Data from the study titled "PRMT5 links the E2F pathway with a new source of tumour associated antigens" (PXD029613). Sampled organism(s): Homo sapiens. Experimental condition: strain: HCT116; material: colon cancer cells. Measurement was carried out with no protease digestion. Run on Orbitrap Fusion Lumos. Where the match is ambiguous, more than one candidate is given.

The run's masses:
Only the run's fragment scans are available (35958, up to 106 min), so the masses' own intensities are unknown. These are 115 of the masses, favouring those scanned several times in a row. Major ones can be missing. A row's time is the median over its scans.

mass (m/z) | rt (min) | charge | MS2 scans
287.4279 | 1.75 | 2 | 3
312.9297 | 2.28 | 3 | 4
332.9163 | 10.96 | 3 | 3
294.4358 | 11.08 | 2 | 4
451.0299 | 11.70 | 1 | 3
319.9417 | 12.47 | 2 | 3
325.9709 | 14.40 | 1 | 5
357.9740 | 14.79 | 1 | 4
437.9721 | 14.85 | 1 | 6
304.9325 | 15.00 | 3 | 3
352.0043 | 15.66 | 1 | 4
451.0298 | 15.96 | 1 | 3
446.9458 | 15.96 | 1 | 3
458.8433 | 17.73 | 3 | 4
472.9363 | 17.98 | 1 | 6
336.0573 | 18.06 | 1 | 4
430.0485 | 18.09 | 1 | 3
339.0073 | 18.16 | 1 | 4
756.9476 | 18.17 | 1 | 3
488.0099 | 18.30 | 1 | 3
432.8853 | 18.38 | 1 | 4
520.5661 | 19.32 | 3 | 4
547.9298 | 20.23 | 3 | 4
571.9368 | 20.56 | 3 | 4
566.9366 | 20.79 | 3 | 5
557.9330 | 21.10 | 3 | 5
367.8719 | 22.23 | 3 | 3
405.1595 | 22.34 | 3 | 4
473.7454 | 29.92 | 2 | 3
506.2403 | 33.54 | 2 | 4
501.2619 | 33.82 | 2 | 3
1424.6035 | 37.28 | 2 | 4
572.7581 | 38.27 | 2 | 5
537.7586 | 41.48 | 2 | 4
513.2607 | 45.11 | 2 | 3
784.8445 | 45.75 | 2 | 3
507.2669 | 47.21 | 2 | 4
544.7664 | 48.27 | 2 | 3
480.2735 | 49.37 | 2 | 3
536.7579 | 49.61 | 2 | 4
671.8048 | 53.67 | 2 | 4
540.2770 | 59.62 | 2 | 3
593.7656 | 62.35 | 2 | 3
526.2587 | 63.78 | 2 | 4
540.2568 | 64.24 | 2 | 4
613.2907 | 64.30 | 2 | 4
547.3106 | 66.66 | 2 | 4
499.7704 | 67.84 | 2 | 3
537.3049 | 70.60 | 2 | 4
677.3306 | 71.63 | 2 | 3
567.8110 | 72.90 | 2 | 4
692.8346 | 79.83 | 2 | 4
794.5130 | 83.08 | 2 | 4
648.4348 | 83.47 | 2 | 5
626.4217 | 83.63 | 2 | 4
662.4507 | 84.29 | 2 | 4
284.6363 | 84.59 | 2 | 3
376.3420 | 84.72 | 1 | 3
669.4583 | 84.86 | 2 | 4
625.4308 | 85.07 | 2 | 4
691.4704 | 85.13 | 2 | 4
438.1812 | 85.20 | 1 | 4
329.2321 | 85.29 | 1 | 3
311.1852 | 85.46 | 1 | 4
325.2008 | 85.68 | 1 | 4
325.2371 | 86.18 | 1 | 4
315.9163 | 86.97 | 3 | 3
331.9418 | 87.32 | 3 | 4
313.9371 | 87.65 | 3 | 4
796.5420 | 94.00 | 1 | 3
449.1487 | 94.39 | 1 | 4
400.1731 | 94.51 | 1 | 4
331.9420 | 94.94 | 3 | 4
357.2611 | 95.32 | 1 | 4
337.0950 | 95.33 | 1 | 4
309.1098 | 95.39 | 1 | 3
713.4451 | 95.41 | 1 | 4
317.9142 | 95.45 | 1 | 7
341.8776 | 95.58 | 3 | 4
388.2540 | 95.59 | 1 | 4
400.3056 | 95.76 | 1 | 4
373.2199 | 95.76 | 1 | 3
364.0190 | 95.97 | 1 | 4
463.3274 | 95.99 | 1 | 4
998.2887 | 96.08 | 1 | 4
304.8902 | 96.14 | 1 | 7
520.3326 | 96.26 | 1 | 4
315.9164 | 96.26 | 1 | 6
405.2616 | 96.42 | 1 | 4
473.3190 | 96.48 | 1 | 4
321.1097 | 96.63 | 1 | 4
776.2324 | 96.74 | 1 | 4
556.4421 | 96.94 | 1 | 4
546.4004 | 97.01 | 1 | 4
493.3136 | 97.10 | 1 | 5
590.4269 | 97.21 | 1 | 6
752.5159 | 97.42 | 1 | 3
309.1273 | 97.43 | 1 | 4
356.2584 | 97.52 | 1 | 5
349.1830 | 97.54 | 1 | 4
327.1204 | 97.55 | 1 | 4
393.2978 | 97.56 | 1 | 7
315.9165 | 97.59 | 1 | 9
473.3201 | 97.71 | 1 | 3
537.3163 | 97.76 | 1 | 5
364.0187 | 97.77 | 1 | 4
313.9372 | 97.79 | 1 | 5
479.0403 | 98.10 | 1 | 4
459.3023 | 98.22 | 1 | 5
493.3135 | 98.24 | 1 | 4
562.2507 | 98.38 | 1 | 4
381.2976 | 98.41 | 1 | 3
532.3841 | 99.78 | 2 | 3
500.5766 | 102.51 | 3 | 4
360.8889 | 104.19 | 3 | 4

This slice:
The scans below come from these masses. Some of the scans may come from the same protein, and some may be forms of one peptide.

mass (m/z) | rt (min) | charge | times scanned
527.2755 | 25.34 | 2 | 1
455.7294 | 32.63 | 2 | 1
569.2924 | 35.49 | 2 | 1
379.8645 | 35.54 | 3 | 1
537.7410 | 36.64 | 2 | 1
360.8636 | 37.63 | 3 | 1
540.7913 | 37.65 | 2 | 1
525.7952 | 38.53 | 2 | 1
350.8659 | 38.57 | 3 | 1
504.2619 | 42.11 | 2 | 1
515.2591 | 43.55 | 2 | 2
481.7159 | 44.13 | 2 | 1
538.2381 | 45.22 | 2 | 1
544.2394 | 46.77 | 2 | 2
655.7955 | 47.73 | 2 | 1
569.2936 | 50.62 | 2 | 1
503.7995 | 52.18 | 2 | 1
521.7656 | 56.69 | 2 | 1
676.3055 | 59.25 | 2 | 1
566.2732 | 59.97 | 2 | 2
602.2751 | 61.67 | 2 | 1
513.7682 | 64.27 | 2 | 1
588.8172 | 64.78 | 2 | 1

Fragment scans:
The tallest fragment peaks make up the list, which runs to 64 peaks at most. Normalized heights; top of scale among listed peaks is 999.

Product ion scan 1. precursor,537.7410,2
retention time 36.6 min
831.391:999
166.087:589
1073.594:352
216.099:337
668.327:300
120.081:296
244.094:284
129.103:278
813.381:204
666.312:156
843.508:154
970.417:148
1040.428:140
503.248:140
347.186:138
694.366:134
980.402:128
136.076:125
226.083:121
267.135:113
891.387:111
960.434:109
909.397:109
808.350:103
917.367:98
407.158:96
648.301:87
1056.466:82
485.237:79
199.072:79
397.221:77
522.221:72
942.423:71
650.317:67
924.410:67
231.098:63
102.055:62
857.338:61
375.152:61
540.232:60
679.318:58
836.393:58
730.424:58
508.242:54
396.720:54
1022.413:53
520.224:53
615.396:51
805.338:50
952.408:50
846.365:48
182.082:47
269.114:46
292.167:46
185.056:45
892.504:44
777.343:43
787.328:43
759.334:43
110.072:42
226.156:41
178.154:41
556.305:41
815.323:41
Top candidate: NEYKSEGTF [near certain]
Assignments:
- E immonium, 102.06
- F immonium, 120.08
- Y immonium, 136.08
- y(1), 166.09
- a(2), 216.10
- b(2)-H2O, 226.08
- b(2), 244.09
- y(2), 267.14
- internal-YK, 292.17
- internal-SEGT, 375.15
- b(3), 407.16
- internal-EYKS, 508.24
- y(5)-H2O, 522.22
- y(5), 540.23
- y(6)-H2O, 650.32
- y(6), 668.33
- b(7), 808.35
- y(7)-H2O, 813.38
- y(7), 831.39
- b(8)-H2O, 891.39
- b(8), 909.40
- y(8)-H2O, 942.42
- y(8), 960.43

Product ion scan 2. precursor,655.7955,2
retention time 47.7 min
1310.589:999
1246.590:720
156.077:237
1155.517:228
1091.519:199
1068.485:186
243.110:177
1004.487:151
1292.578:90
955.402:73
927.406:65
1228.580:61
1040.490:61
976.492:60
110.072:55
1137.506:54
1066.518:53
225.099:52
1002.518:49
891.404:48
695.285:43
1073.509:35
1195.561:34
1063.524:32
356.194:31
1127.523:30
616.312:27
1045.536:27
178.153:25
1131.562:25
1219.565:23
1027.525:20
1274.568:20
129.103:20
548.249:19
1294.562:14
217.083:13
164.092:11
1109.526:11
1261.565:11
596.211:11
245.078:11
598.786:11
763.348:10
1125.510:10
Top candidate: DEFRM[Oxidation]PYLSH [near certain]
Assignments:
- H immonium, 110.07
- y(1), 156.08
- a(2), 217.08
- y(2)-H2O, 225.10
- y(2), 243.11
- b(2), 245.08
- y(3), 356.19
- b(4), 548.25
- y(5), 616.31
- b(5), 695.29
- y(6), 763.35
- b(7)-CH4SO, 891.40
- a(7), 927.41
- b(7), 955.40
- y(8)-CH4SO, 1002.52
- b(8)-CH4SO, 1004.49
- a(8), 1040.49
- y(8), 1066.52
- b(8), 1068.49
- b(9)-CH4SO, 1091.52
- a(9), 1127.52
- y(9)-CH4SO, 1131.56
- b(9)-H2O, 1137.51
- b(9), 1155.52
- y(9), 1195.56
- precursor, 1310.59

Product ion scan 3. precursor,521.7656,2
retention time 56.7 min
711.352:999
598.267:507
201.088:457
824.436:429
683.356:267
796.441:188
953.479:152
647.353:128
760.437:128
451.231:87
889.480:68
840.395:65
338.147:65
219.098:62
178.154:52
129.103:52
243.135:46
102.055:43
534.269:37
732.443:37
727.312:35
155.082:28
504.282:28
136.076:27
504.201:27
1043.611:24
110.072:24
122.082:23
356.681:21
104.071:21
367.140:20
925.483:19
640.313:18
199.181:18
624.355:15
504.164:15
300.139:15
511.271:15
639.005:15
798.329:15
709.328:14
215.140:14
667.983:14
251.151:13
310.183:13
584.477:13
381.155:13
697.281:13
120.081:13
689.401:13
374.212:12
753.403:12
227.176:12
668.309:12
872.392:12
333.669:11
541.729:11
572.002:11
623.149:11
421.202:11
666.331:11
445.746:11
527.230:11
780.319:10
Top candidate: AEHLM[Oxidation]LLEA [near certain]
Assignments:
- E immonium, 102.06
- H immonium, 110.07
- internal-LL-CO, 199.18
- b(2), 201.09
- internal-LE-CO, 215.14
- y(2), 219.10
- internal-LL, 227.18
- internal-LE, 243.14
- internal-HL, 251.15
- b(3), 338.15
- internal-LM[Oxidation]L, 374.21
- b(4), 451.23
- internal-HLM[Oxidation]L, 511.27
- internal-EHLM[Oxidation], 527.23
- b(5)-CH4SO, 534.27
- b(5), 598.27
- b(6)-CH4SO, 647.35
- a(6), 683.36
- b(6), 711.35
- b(7)-CH4SO, 760.44
- a(7), 796.44
- b(7), 824.44
- b(8)-CH4SO, 889.48
- a(8), 925.48
- b(8), 953.48

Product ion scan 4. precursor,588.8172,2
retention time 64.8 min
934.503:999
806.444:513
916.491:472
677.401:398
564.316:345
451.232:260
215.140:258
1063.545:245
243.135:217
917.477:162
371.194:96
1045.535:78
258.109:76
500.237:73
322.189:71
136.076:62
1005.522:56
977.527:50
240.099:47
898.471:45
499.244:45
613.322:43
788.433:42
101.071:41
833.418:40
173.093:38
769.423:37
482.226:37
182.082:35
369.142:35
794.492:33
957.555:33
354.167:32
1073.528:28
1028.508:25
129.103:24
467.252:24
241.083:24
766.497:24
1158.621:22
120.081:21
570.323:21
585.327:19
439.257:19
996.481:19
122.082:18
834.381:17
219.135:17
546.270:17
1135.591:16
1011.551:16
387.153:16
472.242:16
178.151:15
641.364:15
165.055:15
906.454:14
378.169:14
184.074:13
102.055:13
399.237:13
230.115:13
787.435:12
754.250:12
Top candidate: LEQELIERF [near certain]
Assignments:
- Q immonium, 101.07
- E immonium, 102.06
- F immonium, 120.08
- a(2), 215.14
- internal-EQ-CO, 230.12
- internal-EQ-H2O, 240.10
- b(2), 243.14
- internal-EQ, 258.11
- y(2), 322.19
- b(3)-NH3, 354.17
- internal-EQE-H2O, 369.14
- b(3), 371.19
- internal-EQE, 387.15
- internal-IER, 399.24
- y(3), 451.23
- a(4), 472.24
- b(4)-H2O, 482.23
- b(4), 500.24
- y(4), 564.32
- a(5), 585.33
- b(5), 613.32
- y(5), 677.40
- y(6)-H2O, 788.43
- y(6), 806.44
- y(7)-H2O, 916.49
- y(7)-NH3, 917.48
- y(7), 934.50
- b(8), 1011.55
- y(8)-H2O, 1045.54
- y(8), 1063.55

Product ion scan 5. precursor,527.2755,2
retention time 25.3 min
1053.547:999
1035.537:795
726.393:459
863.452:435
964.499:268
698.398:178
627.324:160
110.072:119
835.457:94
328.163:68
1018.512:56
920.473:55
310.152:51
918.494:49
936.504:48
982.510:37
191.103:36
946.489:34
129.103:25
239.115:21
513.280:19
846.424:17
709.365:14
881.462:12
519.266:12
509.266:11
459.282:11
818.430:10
Top candidate: RELNNVHTA [near certain]
Assignments:
- H immonium, 110.07
- y(2), 191.10
- internal-HT, 239.12
- y(3)-H2O, 310.15
- y(3), 328.16
- b(4), 513.28
- b(5), 627.32
- a(6), 698.40
- b(6)-NH3, 709.37
- b(6), 726.39
- a(7), 835.46
- b(7)-NH3, 846.42
- b(7), 863.45
- a(8), 936.50
- b(8)-H2O, 946.49
- b(8), 964.50
- precursor, 1053.55

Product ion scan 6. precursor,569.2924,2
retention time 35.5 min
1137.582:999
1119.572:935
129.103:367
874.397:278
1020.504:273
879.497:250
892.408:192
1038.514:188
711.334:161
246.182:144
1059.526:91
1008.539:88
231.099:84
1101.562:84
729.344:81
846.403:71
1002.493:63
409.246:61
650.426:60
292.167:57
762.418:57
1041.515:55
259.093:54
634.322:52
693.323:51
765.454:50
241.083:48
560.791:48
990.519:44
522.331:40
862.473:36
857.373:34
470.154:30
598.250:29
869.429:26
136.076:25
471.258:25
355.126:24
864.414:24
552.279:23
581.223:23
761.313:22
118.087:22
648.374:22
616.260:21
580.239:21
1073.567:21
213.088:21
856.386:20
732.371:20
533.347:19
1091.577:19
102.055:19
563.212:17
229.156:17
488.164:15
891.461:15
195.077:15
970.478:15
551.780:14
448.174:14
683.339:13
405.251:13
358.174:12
Top candidate: EENDKLYKV [near certain]
Assignments:
- a(1), 102.06
- y(1), 118.09
- Y immonium, 136.08
- y(2)-NH3, 229.16
- a(2), 231.10
- b(2)-H2O, 241.08
- y(2), 246.18
- b(2), 259.09
- b(3)-H2O, 355.13
- internal-NDK, 358.17
- internal-KLY, 405.25
- y(3), 409.25
- b(4)-H2O, 470.15
- internal-NDKL, 471.26
- b(4), 488.16
- y(4), 522.33
- internal-KLYK, 533.35
- b(5)-H2O, 598.25
- b(5), 616.26
- y(5), 650.43
- b(6)-H2O, 711.33
- b(6), 729.34
- y(6), 765.45
- y(7)-NH3, 862.47
- a(7), 864.41
- b(7)-H2O, 874.40
- y(7), 879.50
- b(7), 892.41
- b(8)-H2O, 1002.49
- y(8), 1008.54
- b(8), 1020.50
- precursor, 1137.58

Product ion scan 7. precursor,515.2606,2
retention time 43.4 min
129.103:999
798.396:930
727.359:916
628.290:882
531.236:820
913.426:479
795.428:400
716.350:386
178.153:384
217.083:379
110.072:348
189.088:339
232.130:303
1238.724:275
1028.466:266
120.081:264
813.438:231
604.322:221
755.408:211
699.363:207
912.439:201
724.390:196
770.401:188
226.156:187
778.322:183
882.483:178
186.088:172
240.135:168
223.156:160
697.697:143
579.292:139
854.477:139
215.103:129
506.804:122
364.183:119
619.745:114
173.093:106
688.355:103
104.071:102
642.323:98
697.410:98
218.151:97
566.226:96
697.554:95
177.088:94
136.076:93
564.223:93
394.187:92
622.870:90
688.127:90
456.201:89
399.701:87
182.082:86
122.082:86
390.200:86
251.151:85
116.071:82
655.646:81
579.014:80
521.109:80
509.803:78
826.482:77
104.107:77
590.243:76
Top candidate: RMAGDPVANV [very likely]
Assignments:
- y(2)-NH3, 215.10
- y(2), 232.13
- b(7)++, 364.18
- b(8)++, 399.70
- b(5), 531.24
- b(6), 628.29
- a(7), 699.36
- b(7), 727.36
- a(8), 770.40
- b(8), 798.40
- b(9), 912.44

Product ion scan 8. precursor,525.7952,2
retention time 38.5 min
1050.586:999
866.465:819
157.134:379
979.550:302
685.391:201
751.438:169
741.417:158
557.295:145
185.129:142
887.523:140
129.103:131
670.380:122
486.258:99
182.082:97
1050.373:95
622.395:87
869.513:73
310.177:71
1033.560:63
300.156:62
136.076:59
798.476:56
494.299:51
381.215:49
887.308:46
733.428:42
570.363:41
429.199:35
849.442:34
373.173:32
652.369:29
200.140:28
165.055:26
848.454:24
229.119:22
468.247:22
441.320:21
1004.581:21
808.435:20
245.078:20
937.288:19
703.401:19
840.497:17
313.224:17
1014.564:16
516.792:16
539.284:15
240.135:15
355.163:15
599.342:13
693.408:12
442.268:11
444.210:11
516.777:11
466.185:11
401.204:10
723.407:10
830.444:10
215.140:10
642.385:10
Top candidate: ALDEKIAKY [near certain]
Assignments:
- Y immonium, 136.08
- a(2), 157.13
- y(1), 182.08
- b(2), 185.13
- internal-AK, 200.14
- internal-LD, 229.12
- internal-DE, 245.08
- b(3), 300.16
- y(2), 310.18
- internal-KIA, 313.22
- internal-DEK-H2O, 355.16
- internal-DEK, 373.17
- y(3), 381.22
- a(4), 401.20
- b(4), 429.20
- internal-KIAK, 441.32
- internal-EKIA, 442.27
- internal-LDEK, 486.26
- y(4), 494.30
- precursor-H2O++, 516.79
- b(5)-H2O, 539.28
- b(5), 557.30
- y(5), 622.40
- a(6), 642.39
- b(6)-H2O, 652.37
- b(6), 670.38
- b(7)-H2O, 723.41
- y(6)-H2O, 733.43
- b(7), 741.42
- y(6), 751.44
- y(7)-H2O, 848.45
- y(7)-NH3, 849.44
- y(7), 866.47
- b(8), 869.51
- y(8), 979.55
- precursor, 1050.59

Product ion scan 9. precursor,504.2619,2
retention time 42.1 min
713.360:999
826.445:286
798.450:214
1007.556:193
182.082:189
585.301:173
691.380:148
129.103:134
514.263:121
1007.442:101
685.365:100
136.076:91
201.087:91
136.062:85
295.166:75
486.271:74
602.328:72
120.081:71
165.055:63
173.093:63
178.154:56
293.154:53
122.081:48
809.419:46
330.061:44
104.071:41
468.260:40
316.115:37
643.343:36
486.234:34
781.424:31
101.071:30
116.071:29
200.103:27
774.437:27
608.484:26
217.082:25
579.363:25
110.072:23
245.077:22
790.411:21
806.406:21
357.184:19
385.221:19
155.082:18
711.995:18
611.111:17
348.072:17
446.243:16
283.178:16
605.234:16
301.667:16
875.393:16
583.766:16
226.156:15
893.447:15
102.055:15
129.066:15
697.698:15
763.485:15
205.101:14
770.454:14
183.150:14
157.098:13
Top candidate: REVEAQIY [very likely]
Assignments:
- Q immonium, 101.07
- E immonium, 102.06
- Y immonium, 136.08
- internal-EA-CO, 173.09
- y(1), 182.08
- internal-AQ, 200.10
- internal-EA, 201.09
- b(5)++, 293.15
- y(2), 295.17
- b(6)++, 357.18
- b(3), 385.22
- a(4), 486.27
- b(4), 514.26
- b(5), 585.30
- a(6), 685.37
- b(6), 713.36
- a(7), 798.45
- b(7)-NH3, 809.42
- b(7), 826.45

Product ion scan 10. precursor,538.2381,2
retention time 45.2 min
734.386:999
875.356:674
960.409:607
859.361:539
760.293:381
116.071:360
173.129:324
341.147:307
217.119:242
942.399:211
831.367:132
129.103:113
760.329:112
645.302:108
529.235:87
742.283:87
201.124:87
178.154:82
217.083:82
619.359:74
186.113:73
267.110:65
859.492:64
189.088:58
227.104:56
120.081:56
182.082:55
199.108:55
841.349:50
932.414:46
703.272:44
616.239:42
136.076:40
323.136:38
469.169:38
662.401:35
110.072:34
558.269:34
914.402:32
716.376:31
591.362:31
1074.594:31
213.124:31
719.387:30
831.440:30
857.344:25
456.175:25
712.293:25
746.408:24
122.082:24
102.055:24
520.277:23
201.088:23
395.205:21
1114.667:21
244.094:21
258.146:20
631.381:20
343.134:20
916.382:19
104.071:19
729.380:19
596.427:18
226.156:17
Top candidate: HESDFSGVTP [near certain]
Assignments:
- E immonium, 102.06
- H immonium, 110.07
- y(1), 116.07
- F immonium, 120.08
- internal-VT-CO, 173.13
- internal-ES-CO, 189.09
- y(2)-H2O, 199.11
- internal-VT, 201.12
- internal-ES, 217.08
- y(2), 217.12
- internal-GVT, 258.15
- b(2), 267.11
- b(6)-H2O++, 343.13
- b(4), 469.17
- precursor-H2O++, 529.24
- b(5), 616.24
- b(6), 703.27
- b(7)-H2O, 742.28
- b(7), 760.29
- a(8), 831.37
- b(8)-H2O, 841.35
- b(8), 859.36
- a(9), 932.41
- b(9)-H2O, 942.40
- b(9), 960.41

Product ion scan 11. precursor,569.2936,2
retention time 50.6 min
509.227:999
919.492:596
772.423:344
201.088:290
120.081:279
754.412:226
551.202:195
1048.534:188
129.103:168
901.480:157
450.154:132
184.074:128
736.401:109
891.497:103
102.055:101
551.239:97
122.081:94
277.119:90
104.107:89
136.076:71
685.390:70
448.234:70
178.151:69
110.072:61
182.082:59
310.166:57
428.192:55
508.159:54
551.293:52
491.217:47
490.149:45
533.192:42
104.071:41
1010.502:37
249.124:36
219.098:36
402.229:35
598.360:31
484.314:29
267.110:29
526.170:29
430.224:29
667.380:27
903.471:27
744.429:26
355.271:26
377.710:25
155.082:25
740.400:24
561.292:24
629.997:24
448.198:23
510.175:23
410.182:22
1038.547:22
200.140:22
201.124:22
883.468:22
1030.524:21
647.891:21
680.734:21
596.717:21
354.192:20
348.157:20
Top candidate: KLLENSSFEA [near certain]
Assignments:
- E immonium, 102.06
- F immonium, 120.08
- y(2)-H2O, 201.09
- y(2), 219.10
- y(3)-H2O, 348.16
- b(3), 355.27
- b(7)-H2O++, 377.71
- b(4), 484.31
- b(5), 598.36
- b(6)-H2O, 667.38
- b(6), 685.39
- a(7), 744.43
- b(7)-H2O, 754.41
- b(7), 772.42
- a(8), 891.50
- b(8)-H2O, 901.48
- b(8), 919.49
- b(9)-H2O, 1030.52
- b(9), 1048.53

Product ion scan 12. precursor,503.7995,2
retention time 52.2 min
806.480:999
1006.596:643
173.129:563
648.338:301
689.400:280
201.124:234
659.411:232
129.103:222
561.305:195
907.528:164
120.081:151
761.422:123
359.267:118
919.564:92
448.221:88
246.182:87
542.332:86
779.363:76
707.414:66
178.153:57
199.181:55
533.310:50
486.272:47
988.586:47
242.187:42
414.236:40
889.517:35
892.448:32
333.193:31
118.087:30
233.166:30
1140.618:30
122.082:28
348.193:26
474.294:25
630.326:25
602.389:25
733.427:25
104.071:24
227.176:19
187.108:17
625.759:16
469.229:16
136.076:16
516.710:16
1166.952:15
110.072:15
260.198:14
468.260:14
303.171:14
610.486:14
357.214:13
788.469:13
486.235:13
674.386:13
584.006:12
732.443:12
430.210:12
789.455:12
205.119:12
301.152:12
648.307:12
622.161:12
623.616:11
Top candidate: SLFGKDIKV [near certain]
Assignments:
- y(1), 118.09
- F immonium, 120.08
- a(2), 173.13
- b(2), 201.12
- internal-IK, 242.19
- y(2), 246.18
- internal-GKD, 301.15
- internal-FGK, 333.19
- b(3), 348.19
- internal-KDI, 357.21
- y(3), 359.27
- internal-GKDI, 414.24
- internal-FGKD, 448.22
- y(4), 474.29
- b(5), 533.31
- y(5), 602.39
- b(6)-H2O, 630.33
- b(6), 648.34
- y(6), 659.41
- a(7), 733.43
- b(7), 761.42
- y(7)-H2O, 788.47
- y(7)-NH3, 789.46
- y(7), 806.48
- b(8), 889.52
- y(8), 919.56
- precursor, 1006.60

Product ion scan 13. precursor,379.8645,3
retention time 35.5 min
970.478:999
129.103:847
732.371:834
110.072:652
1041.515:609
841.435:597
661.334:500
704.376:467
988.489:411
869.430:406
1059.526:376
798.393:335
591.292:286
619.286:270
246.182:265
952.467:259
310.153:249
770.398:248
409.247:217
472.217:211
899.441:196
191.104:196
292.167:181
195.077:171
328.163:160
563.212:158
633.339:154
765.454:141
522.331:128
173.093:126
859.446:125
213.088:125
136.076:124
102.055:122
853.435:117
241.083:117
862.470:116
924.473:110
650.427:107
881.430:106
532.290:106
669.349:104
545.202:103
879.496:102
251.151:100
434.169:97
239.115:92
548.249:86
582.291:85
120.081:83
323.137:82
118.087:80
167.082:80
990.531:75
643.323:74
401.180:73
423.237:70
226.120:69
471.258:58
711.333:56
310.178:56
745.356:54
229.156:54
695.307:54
Same neutral mass as scan 6, at another charge and at about the same time. Shared peaks include scan 6's y(1), y(2), y(3), y(4), y(5), y(6) and y(7).
Top candidate: EENDKLYKV [very likely]
Assignments:
- a(1), 102.06
- y(1), 118.09
- Y immonium, 136.08
- y(2)-NH3, 229.16
- b(2)-H2O, 241.08
- y(2), 246.18
- y(3), 409.25
- y(4), 522.33
- y(5), 650.43
- b(6)-H2O, 711.33
- y(6), 765.45
- y(7)-NH3, 862.47
- y(7), 879.50
- y(8)-H2O, 990.53

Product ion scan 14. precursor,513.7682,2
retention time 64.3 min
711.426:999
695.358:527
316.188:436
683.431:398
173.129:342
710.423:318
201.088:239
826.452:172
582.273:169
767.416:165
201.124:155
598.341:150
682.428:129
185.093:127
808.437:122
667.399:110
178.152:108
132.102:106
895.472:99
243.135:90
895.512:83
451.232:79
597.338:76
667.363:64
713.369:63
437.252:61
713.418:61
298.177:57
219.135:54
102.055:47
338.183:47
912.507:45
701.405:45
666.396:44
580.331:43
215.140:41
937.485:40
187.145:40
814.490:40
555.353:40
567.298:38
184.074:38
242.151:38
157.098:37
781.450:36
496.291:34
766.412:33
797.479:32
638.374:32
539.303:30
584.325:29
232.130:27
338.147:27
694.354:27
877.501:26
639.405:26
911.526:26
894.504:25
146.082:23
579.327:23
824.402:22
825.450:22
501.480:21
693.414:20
Relative to scan 3, the neutral mass is about 15.99 Da lighter. Shared peaks include scan 3's b(2), b(3) and b(4). Moved by the same mass: scan 3's b(5) to 582.27, b(6) to 695.36, b(7) to 808.44, b(8) to 937.49.
Top candidate: AEHLMLLEA [near certain]
Assignments:
- E immonium, 102.06
- b(2), 201.09
- b(3), 338.15
- b(4), 451.23
- b(5), 582.27
- a(6), 667.36
- b(6), 695.36
- b(7), 808.44
- y(7), 826.45
- b(8), 937.49
Probably co-isolated: RLPETLPSL [z=2] - y(1) 132.10, y(2) 219.14, y(3) 316.19, b(4) 496.29, b(5) 597.34, b(6) 710.42, b(8) 894.50

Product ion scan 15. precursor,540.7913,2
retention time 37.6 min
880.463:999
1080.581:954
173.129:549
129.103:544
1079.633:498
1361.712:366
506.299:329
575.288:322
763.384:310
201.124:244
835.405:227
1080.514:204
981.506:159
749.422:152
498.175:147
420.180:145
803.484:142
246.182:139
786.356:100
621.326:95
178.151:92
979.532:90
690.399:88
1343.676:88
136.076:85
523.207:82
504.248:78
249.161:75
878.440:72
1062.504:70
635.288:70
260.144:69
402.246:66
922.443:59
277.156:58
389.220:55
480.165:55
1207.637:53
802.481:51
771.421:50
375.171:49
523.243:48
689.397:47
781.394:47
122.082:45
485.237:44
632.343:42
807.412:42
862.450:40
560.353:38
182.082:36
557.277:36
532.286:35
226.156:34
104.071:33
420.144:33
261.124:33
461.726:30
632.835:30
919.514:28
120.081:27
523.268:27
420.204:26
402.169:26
Top candidate: TVMKDPYKV [near certain]
Assignments:
- Y immonium, 136.08
- a(2), 173.13
- b(2), 201.12
- y(2), 246.18
- internal-MKD, 375.17
- internal-PYK, 389.22
- internal-KDPY, 504.25
- y(4), 506.30
- b(5)-H2O, 557.28
- b(5), 575.29
- y(5), 621.33
- y(6), 749.42
- a(7), 807.41
- b(7), 835.41
- y(7)-H2O, 862.45
- y(7), 880.46
- y(8), 979.53
- precursor, 1080.58

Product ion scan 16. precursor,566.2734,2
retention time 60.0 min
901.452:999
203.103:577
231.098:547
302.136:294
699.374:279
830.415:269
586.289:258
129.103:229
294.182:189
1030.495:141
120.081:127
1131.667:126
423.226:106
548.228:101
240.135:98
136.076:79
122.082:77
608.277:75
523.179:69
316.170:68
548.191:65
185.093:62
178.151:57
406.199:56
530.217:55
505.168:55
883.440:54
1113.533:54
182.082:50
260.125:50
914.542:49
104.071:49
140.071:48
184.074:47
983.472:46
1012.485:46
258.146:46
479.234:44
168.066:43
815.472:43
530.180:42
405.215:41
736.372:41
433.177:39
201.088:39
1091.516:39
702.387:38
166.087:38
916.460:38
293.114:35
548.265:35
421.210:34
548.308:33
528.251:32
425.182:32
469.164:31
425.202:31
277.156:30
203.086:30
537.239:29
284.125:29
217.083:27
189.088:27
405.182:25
Top candidate: TEAMLYEKF [near certain]
Assignments:
- F immonium, 120.08
- Y immonium, 136.08
- y(1), 166.09
- internal-EA, 201.09
- internal-AM, 203.09
- a(2), 203.10
- b(2), 231.10
- internal-EK-H2O, 240.14
- internal-EK, 258.15
- y(2)-NH3, 277.16
- b(3)-H2O, 284.13
- internal-YE, 293.11
- y(2), 294.18
- b(3), 302.14
- internal-AML, 316.17
- a(4), 405.18
- y(3)-H2O, 405.22
- y(3)-NH3, 406.20
- internal-YEK, 421.21
- y(3), 423.23
- b(4), 433.18
- internal-AMLY, 479.23
- b(5)-H2O, 528.25
- internal-MLYE, 537.24
- y(4), 586.29
- y(5), 699.37
- y(6), 830.42
- y(7)-H2O, 883.44
- y(7), 901.45
- y(8)-H2O, 1012.49
- y(8), 1030.50

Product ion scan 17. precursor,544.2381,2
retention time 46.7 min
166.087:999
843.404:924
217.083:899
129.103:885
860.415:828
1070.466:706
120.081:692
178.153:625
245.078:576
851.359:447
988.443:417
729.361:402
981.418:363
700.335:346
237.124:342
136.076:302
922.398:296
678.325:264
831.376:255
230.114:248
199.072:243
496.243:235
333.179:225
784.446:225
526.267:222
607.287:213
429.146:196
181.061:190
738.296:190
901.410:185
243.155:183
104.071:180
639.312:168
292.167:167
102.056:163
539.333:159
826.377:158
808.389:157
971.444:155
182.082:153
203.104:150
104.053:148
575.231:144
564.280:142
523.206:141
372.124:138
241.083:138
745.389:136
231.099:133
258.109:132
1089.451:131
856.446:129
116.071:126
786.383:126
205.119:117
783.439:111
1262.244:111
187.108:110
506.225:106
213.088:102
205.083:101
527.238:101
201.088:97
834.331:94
Top candidate: DENGSKGYAF [very likely]
Assignments:
- E immonium, 102.06
- F immonium, 120.08
- Y immonium, 136.08
- y(1), 166.09
- a(2), 217.08
- y(2), 237.12
- b(2), 245.08
- y(7), 729.36
- y(8)-NH3, 826.38
- b(8)-NH3, 834.33
- y(8), 843.40
- b(8), 851.36
- b(9), 922.40

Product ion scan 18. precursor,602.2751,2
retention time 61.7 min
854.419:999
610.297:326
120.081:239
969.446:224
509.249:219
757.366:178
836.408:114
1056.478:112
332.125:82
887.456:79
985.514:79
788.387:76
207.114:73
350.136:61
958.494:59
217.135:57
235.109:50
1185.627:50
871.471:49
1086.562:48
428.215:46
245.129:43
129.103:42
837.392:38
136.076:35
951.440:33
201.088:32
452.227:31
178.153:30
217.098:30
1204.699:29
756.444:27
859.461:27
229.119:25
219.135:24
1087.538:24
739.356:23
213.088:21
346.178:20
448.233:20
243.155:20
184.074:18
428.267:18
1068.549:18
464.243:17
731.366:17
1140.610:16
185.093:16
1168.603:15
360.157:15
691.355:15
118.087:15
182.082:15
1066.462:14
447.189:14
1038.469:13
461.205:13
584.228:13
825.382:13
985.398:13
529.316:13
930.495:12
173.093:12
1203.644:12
Top candidate: FSDPFTGGGRY [near certain]
Assignments:
- F immonium, 120.08
- Y immonium, 136.08
- y(1), 182.08
- internal-DP-CO, 185.09
- a(2), 207.11
- internal-DP, 213.09
- b(2)-H2O, 217.10
- internal-PF-CO, 217.14
- b(2), 235.11
- internal-PF, 245.13
- b(3)-H2O, 332.13
- internal-PFT, 346.18
- b(3), 350.14
- internal-DPF, 360.16
- b(4), 447.19
- y(4), 452.23
- internal-DPFT, 461.21
- y(5), 509.25
- y(6), 610.30
- y(7)-H2O, 739.36
- y(7), 757.37
- y(8)-H2O, 836.41
- y(8)-NH3, 837.39
- y(8), 854.42
- y(9)-H2O, 951.44
- y(9), 969.45
- y(10)-H2O, 1038.47
- y(10), 1056.48

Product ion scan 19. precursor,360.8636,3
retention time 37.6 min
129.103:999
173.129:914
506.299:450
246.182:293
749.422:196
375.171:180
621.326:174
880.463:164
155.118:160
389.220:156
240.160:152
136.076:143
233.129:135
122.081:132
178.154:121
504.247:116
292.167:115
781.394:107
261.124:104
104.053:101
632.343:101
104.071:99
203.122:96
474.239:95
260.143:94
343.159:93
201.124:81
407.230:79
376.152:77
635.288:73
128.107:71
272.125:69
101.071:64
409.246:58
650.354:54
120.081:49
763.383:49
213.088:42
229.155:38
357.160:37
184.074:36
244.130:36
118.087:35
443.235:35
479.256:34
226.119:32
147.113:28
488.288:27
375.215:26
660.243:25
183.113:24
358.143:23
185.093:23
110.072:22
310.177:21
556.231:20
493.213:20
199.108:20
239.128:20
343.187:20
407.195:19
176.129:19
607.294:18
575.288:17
The same neutral mass as scan 15, in a different charge state and at about the same time. Shared peaks include scan 15's b(2), b(5), y(2), y(4), y(5), y(6) and y(7).
Top candidate: TVMKDPYKV [near certain]
Assignments:
- M immonium, 104.05
- y(1), 118.09
- Y immonium, 136.08
- a(2), 173.13
- b(2)-H2O, 183.11
- b(2), 201.12
- y(2)-NH3, 229.16
- y(2), 246.18
- internal-MKD, 375.17
- y(6)++, 375.22
- internal-DPY, 376.15
- internal-PYK, 389.22
- y(3), 409.25
- b(4)-NH3, 443.24
- internal-VMKD, 474.24
- y(4)-H2O, 488.29
- internal-KDPY, 504.25
- y(4), 506.30
- b(5), 575.29
- y(5), 621.33
- y(6), 749.42
- y(7), 880.46

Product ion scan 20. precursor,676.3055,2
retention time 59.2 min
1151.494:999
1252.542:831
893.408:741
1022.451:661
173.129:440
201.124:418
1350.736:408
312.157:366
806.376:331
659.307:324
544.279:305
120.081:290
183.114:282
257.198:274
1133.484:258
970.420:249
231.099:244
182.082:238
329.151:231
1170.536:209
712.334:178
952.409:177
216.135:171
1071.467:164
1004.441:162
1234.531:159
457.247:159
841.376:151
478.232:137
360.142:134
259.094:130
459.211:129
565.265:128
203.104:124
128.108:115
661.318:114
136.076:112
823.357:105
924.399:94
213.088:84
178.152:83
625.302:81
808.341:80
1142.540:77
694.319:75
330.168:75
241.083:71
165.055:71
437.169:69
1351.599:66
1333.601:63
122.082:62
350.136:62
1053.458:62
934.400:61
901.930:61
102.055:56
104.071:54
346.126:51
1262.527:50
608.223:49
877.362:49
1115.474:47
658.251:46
Top candidate: VTEESFDSKFY [near certain]
Assignments:
- E immonium, 102.06
- F immonium, 120.08
- Y immonium, 136.08
- a(2), 173.13
- y(1), 182.08
- b(2)-H2O, 183.11
- b(2), 201.12
- internal-TE-CO, 203.10
- internal-TE-H2O, 213.09
- internal-SK, 216.14
- internal-TE, 231.10
- internal-EE-H2O, 241.08
- internal-EE, 259.09
- b(3)-H2O, 312.16
- y(2), 329.15
- b(3), 330.17
- internal-EES, 346.13
- internal-SFD, 350.14
- internal-TEE, 360.14
- internal-SFDS, 437.17
- y(3), 457.25
- b(4), 459.21
- internal-FDSK, 478.23
- y(4), 544.28
- y(5), 659.31
- y(6), 806.38
- b(7), 808.34
- b(8)-H2O, 877.36
- y(7), 893.41
- y(8)-H2O, 1004.44
- y(8), 1022.45
- y(9)-H2O, 1133.48
- a(10), 1142.54
- y(9), 1151.49
- b(10), 1170.54
- y(10)-H2O, 1234.53
- y(10), 1252.54

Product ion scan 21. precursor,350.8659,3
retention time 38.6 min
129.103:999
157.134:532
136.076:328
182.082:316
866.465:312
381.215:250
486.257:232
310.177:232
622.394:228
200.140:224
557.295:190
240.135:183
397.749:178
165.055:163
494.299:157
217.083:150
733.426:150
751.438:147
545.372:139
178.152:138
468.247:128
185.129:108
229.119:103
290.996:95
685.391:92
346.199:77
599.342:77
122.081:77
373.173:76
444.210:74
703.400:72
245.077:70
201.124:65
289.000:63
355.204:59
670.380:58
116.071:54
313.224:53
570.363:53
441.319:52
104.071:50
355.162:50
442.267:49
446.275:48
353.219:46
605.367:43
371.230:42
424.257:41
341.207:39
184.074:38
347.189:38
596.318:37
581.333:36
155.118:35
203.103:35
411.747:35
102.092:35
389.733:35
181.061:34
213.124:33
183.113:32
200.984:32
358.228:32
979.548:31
Same neutral mass as scan 8, in a different charge state and at about the same time. Shared peaks include that scan's y(1), y(2), y(3), y(4), y(5), y(6), y(7) and y(8).
Top candidate: ALDEKIAKY [near certain]
Assignments:
- Y immonium, 136.08
- a(2), 157.13
- y(1), 182.08
- b(2), 185.13
- internal-AK, 200.14
- internal-LD-CO, 201.12
- internal-DE-CO, 217.08
- internal-LD, 229.12
- internal-DE, 245.08
- y(2), 310.18
- internal-KIA, 313.22
- internal-EKI-H2O, 353.22
- internal-DEK-H2O, 355.16
- internal-EKI, 371.23
- internal-DEK, 373.17
- y(3), 381.22
- internal-KIAK, 441.32
- internal-EKIA, 442.27
- internal-LDEK, 486.26
- y(4), 494.30
- b(5), 557.30
- y(5)-NH3, 605.37
- y(5), 622.39
- b(6), 670.38
- y(6)-H2O, 733.43
- y(6), 751.44
- y(7), 866.47
- y(8), 979.55

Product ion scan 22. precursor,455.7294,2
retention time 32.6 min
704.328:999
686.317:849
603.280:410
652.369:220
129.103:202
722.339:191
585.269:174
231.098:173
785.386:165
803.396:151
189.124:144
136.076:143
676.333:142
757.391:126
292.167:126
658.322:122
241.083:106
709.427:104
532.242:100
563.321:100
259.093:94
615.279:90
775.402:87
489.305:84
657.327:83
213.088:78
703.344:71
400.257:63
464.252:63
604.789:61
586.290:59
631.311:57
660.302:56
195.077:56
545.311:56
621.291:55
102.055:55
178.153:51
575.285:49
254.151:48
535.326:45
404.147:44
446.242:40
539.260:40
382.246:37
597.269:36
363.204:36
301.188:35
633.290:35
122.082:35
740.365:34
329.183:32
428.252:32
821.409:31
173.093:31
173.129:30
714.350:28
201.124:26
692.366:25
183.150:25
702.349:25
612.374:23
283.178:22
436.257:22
Top candidate: EEYKATVA [near certain]
Assignments:
- a(1), 102.06
- Y immonium, 136.08
- internal-AT, 173.09
- internal-TV-CO, 173.13
- y(2), 189.12
- internal-TV, 201.12
- a(2), 231.10
- b(2)-H2O, 241.08
- b(2), 259.09
- internal-KAT-H2O, 283.18
- internal-YK, 292.17
- internal-KAT, 301.19
- internal-YKA, 363.20
- internal-KATV, 400.26
- b(3)-H2O, 404.15
- internal-YKAT, 464.25
- y(5), 489.31
- b(4)-H2O, 532.24
- b(5)-H2O, 603.28
- b(5), 621.29
- y(6), 652.37
- b(6)-H2O, 704.33
- b(6), 722.34
- b(7)-H2O, 803.40
- b(7), 821.41

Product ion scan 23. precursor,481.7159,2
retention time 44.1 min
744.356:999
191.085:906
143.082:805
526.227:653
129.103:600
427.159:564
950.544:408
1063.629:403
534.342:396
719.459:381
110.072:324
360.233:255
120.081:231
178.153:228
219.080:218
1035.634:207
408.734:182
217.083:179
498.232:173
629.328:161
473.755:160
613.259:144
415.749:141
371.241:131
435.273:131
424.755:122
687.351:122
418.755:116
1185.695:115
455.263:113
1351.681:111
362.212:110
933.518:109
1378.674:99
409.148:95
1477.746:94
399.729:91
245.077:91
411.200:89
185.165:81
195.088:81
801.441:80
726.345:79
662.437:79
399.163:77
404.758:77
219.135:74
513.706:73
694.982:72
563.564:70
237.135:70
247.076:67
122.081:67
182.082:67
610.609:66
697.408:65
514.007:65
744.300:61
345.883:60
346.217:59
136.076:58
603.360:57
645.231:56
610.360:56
Top candidate: SMDSSHVSL [near certain]
Assignments:
- H immonium, 110.07
- a(2), 191.09
- b(2), 219.08
- y(2), 219.14
- internal-SSHV, 411.20
- internal-DSSH, 427.16
- y(4), 455.26
- y(6), 629.33
- b(6), 645.23
- y(7)-H2O, 726.35
- b(7), 744.30
- y(7), 744.36
Probably co-isolated: DEGKVIRF [z=2] - b(2) 245.08, y(3) 435.27, y(4) 534.34, y(5) 662.44, y(6) 719.46

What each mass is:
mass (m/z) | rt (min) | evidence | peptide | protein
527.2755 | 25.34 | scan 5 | RELNNVHTA | VEZT
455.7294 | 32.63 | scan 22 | EEYKATVA | SPECC1L
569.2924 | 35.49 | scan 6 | EENDKLYKV | SYNE2
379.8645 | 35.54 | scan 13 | EENDKLYKV | SYNE2
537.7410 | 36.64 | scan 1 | NEYKSEGTF | MAVS
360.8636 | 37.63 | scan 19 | TVMKDPYKV | GNL2
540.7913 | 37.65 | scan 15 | TVMKDPYKV | GNL2
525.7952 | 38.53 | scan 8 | ALDEKIAKY | GNL2
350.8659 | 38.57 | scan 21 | ALDEKIAKY | GNL2
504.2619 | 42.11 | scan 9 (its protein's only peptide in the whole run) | REVEAQIY | MTX3 (rests on one peptide)
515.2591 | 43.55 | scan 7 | RMAGDPVANV | PPP2R1A
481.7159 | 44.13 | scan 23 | SMDSSHVSL | PCNA
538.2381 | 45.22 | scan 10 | HESDFSGVTP | CDC5L
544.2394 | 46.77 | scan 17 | DENGSKGYAF | PABPC4
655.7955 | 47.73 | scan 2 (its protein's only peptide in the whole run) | DEFRM[Oxidation]PYLSH | STAU1 (rests on one peptide)
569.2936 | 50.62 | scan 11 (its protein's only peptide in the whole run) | KLLENSSFEA | MAF1 (rests on one peptide)
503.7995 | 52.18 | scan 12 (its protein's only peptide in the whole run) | SLFGKDIKV | GRAMD2A (rests on one peptide)
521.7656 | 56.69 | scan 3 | AEHLM[Oxidation]LLEA | DCAF6
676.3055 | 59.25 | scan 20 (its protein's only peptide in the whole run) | VTEESFDSKFY | CDKAL1 (rests on one peptide)
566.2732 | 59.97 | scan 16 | TEAMLYEKF | PABPC4 (or a close relative)
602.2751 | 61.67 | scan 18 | FSDPFTGGGRY | PLAA
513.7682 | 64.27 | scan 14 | AEHLMLLEA | DCAF6
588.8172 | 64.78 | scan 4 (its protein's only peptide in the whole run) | LEQELIERF | PPP4R1 (rests on one peptide)

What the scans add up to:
- Scans 8, 15, 19 and 21: 2 peptides of Nucleolar GTP-binding protein 2 (GNL2, Q13823). These scans cover residues 101-109 and 599-607 of its 731 residues.
- Scans 16 and 17: 2 peptides of Polyadenylate-binding protein 4 (PABPC4, Q13310). These scans cover residues 23-31 and 133-142 of its 644 residues. 1 of the peptides could also come from a close relative.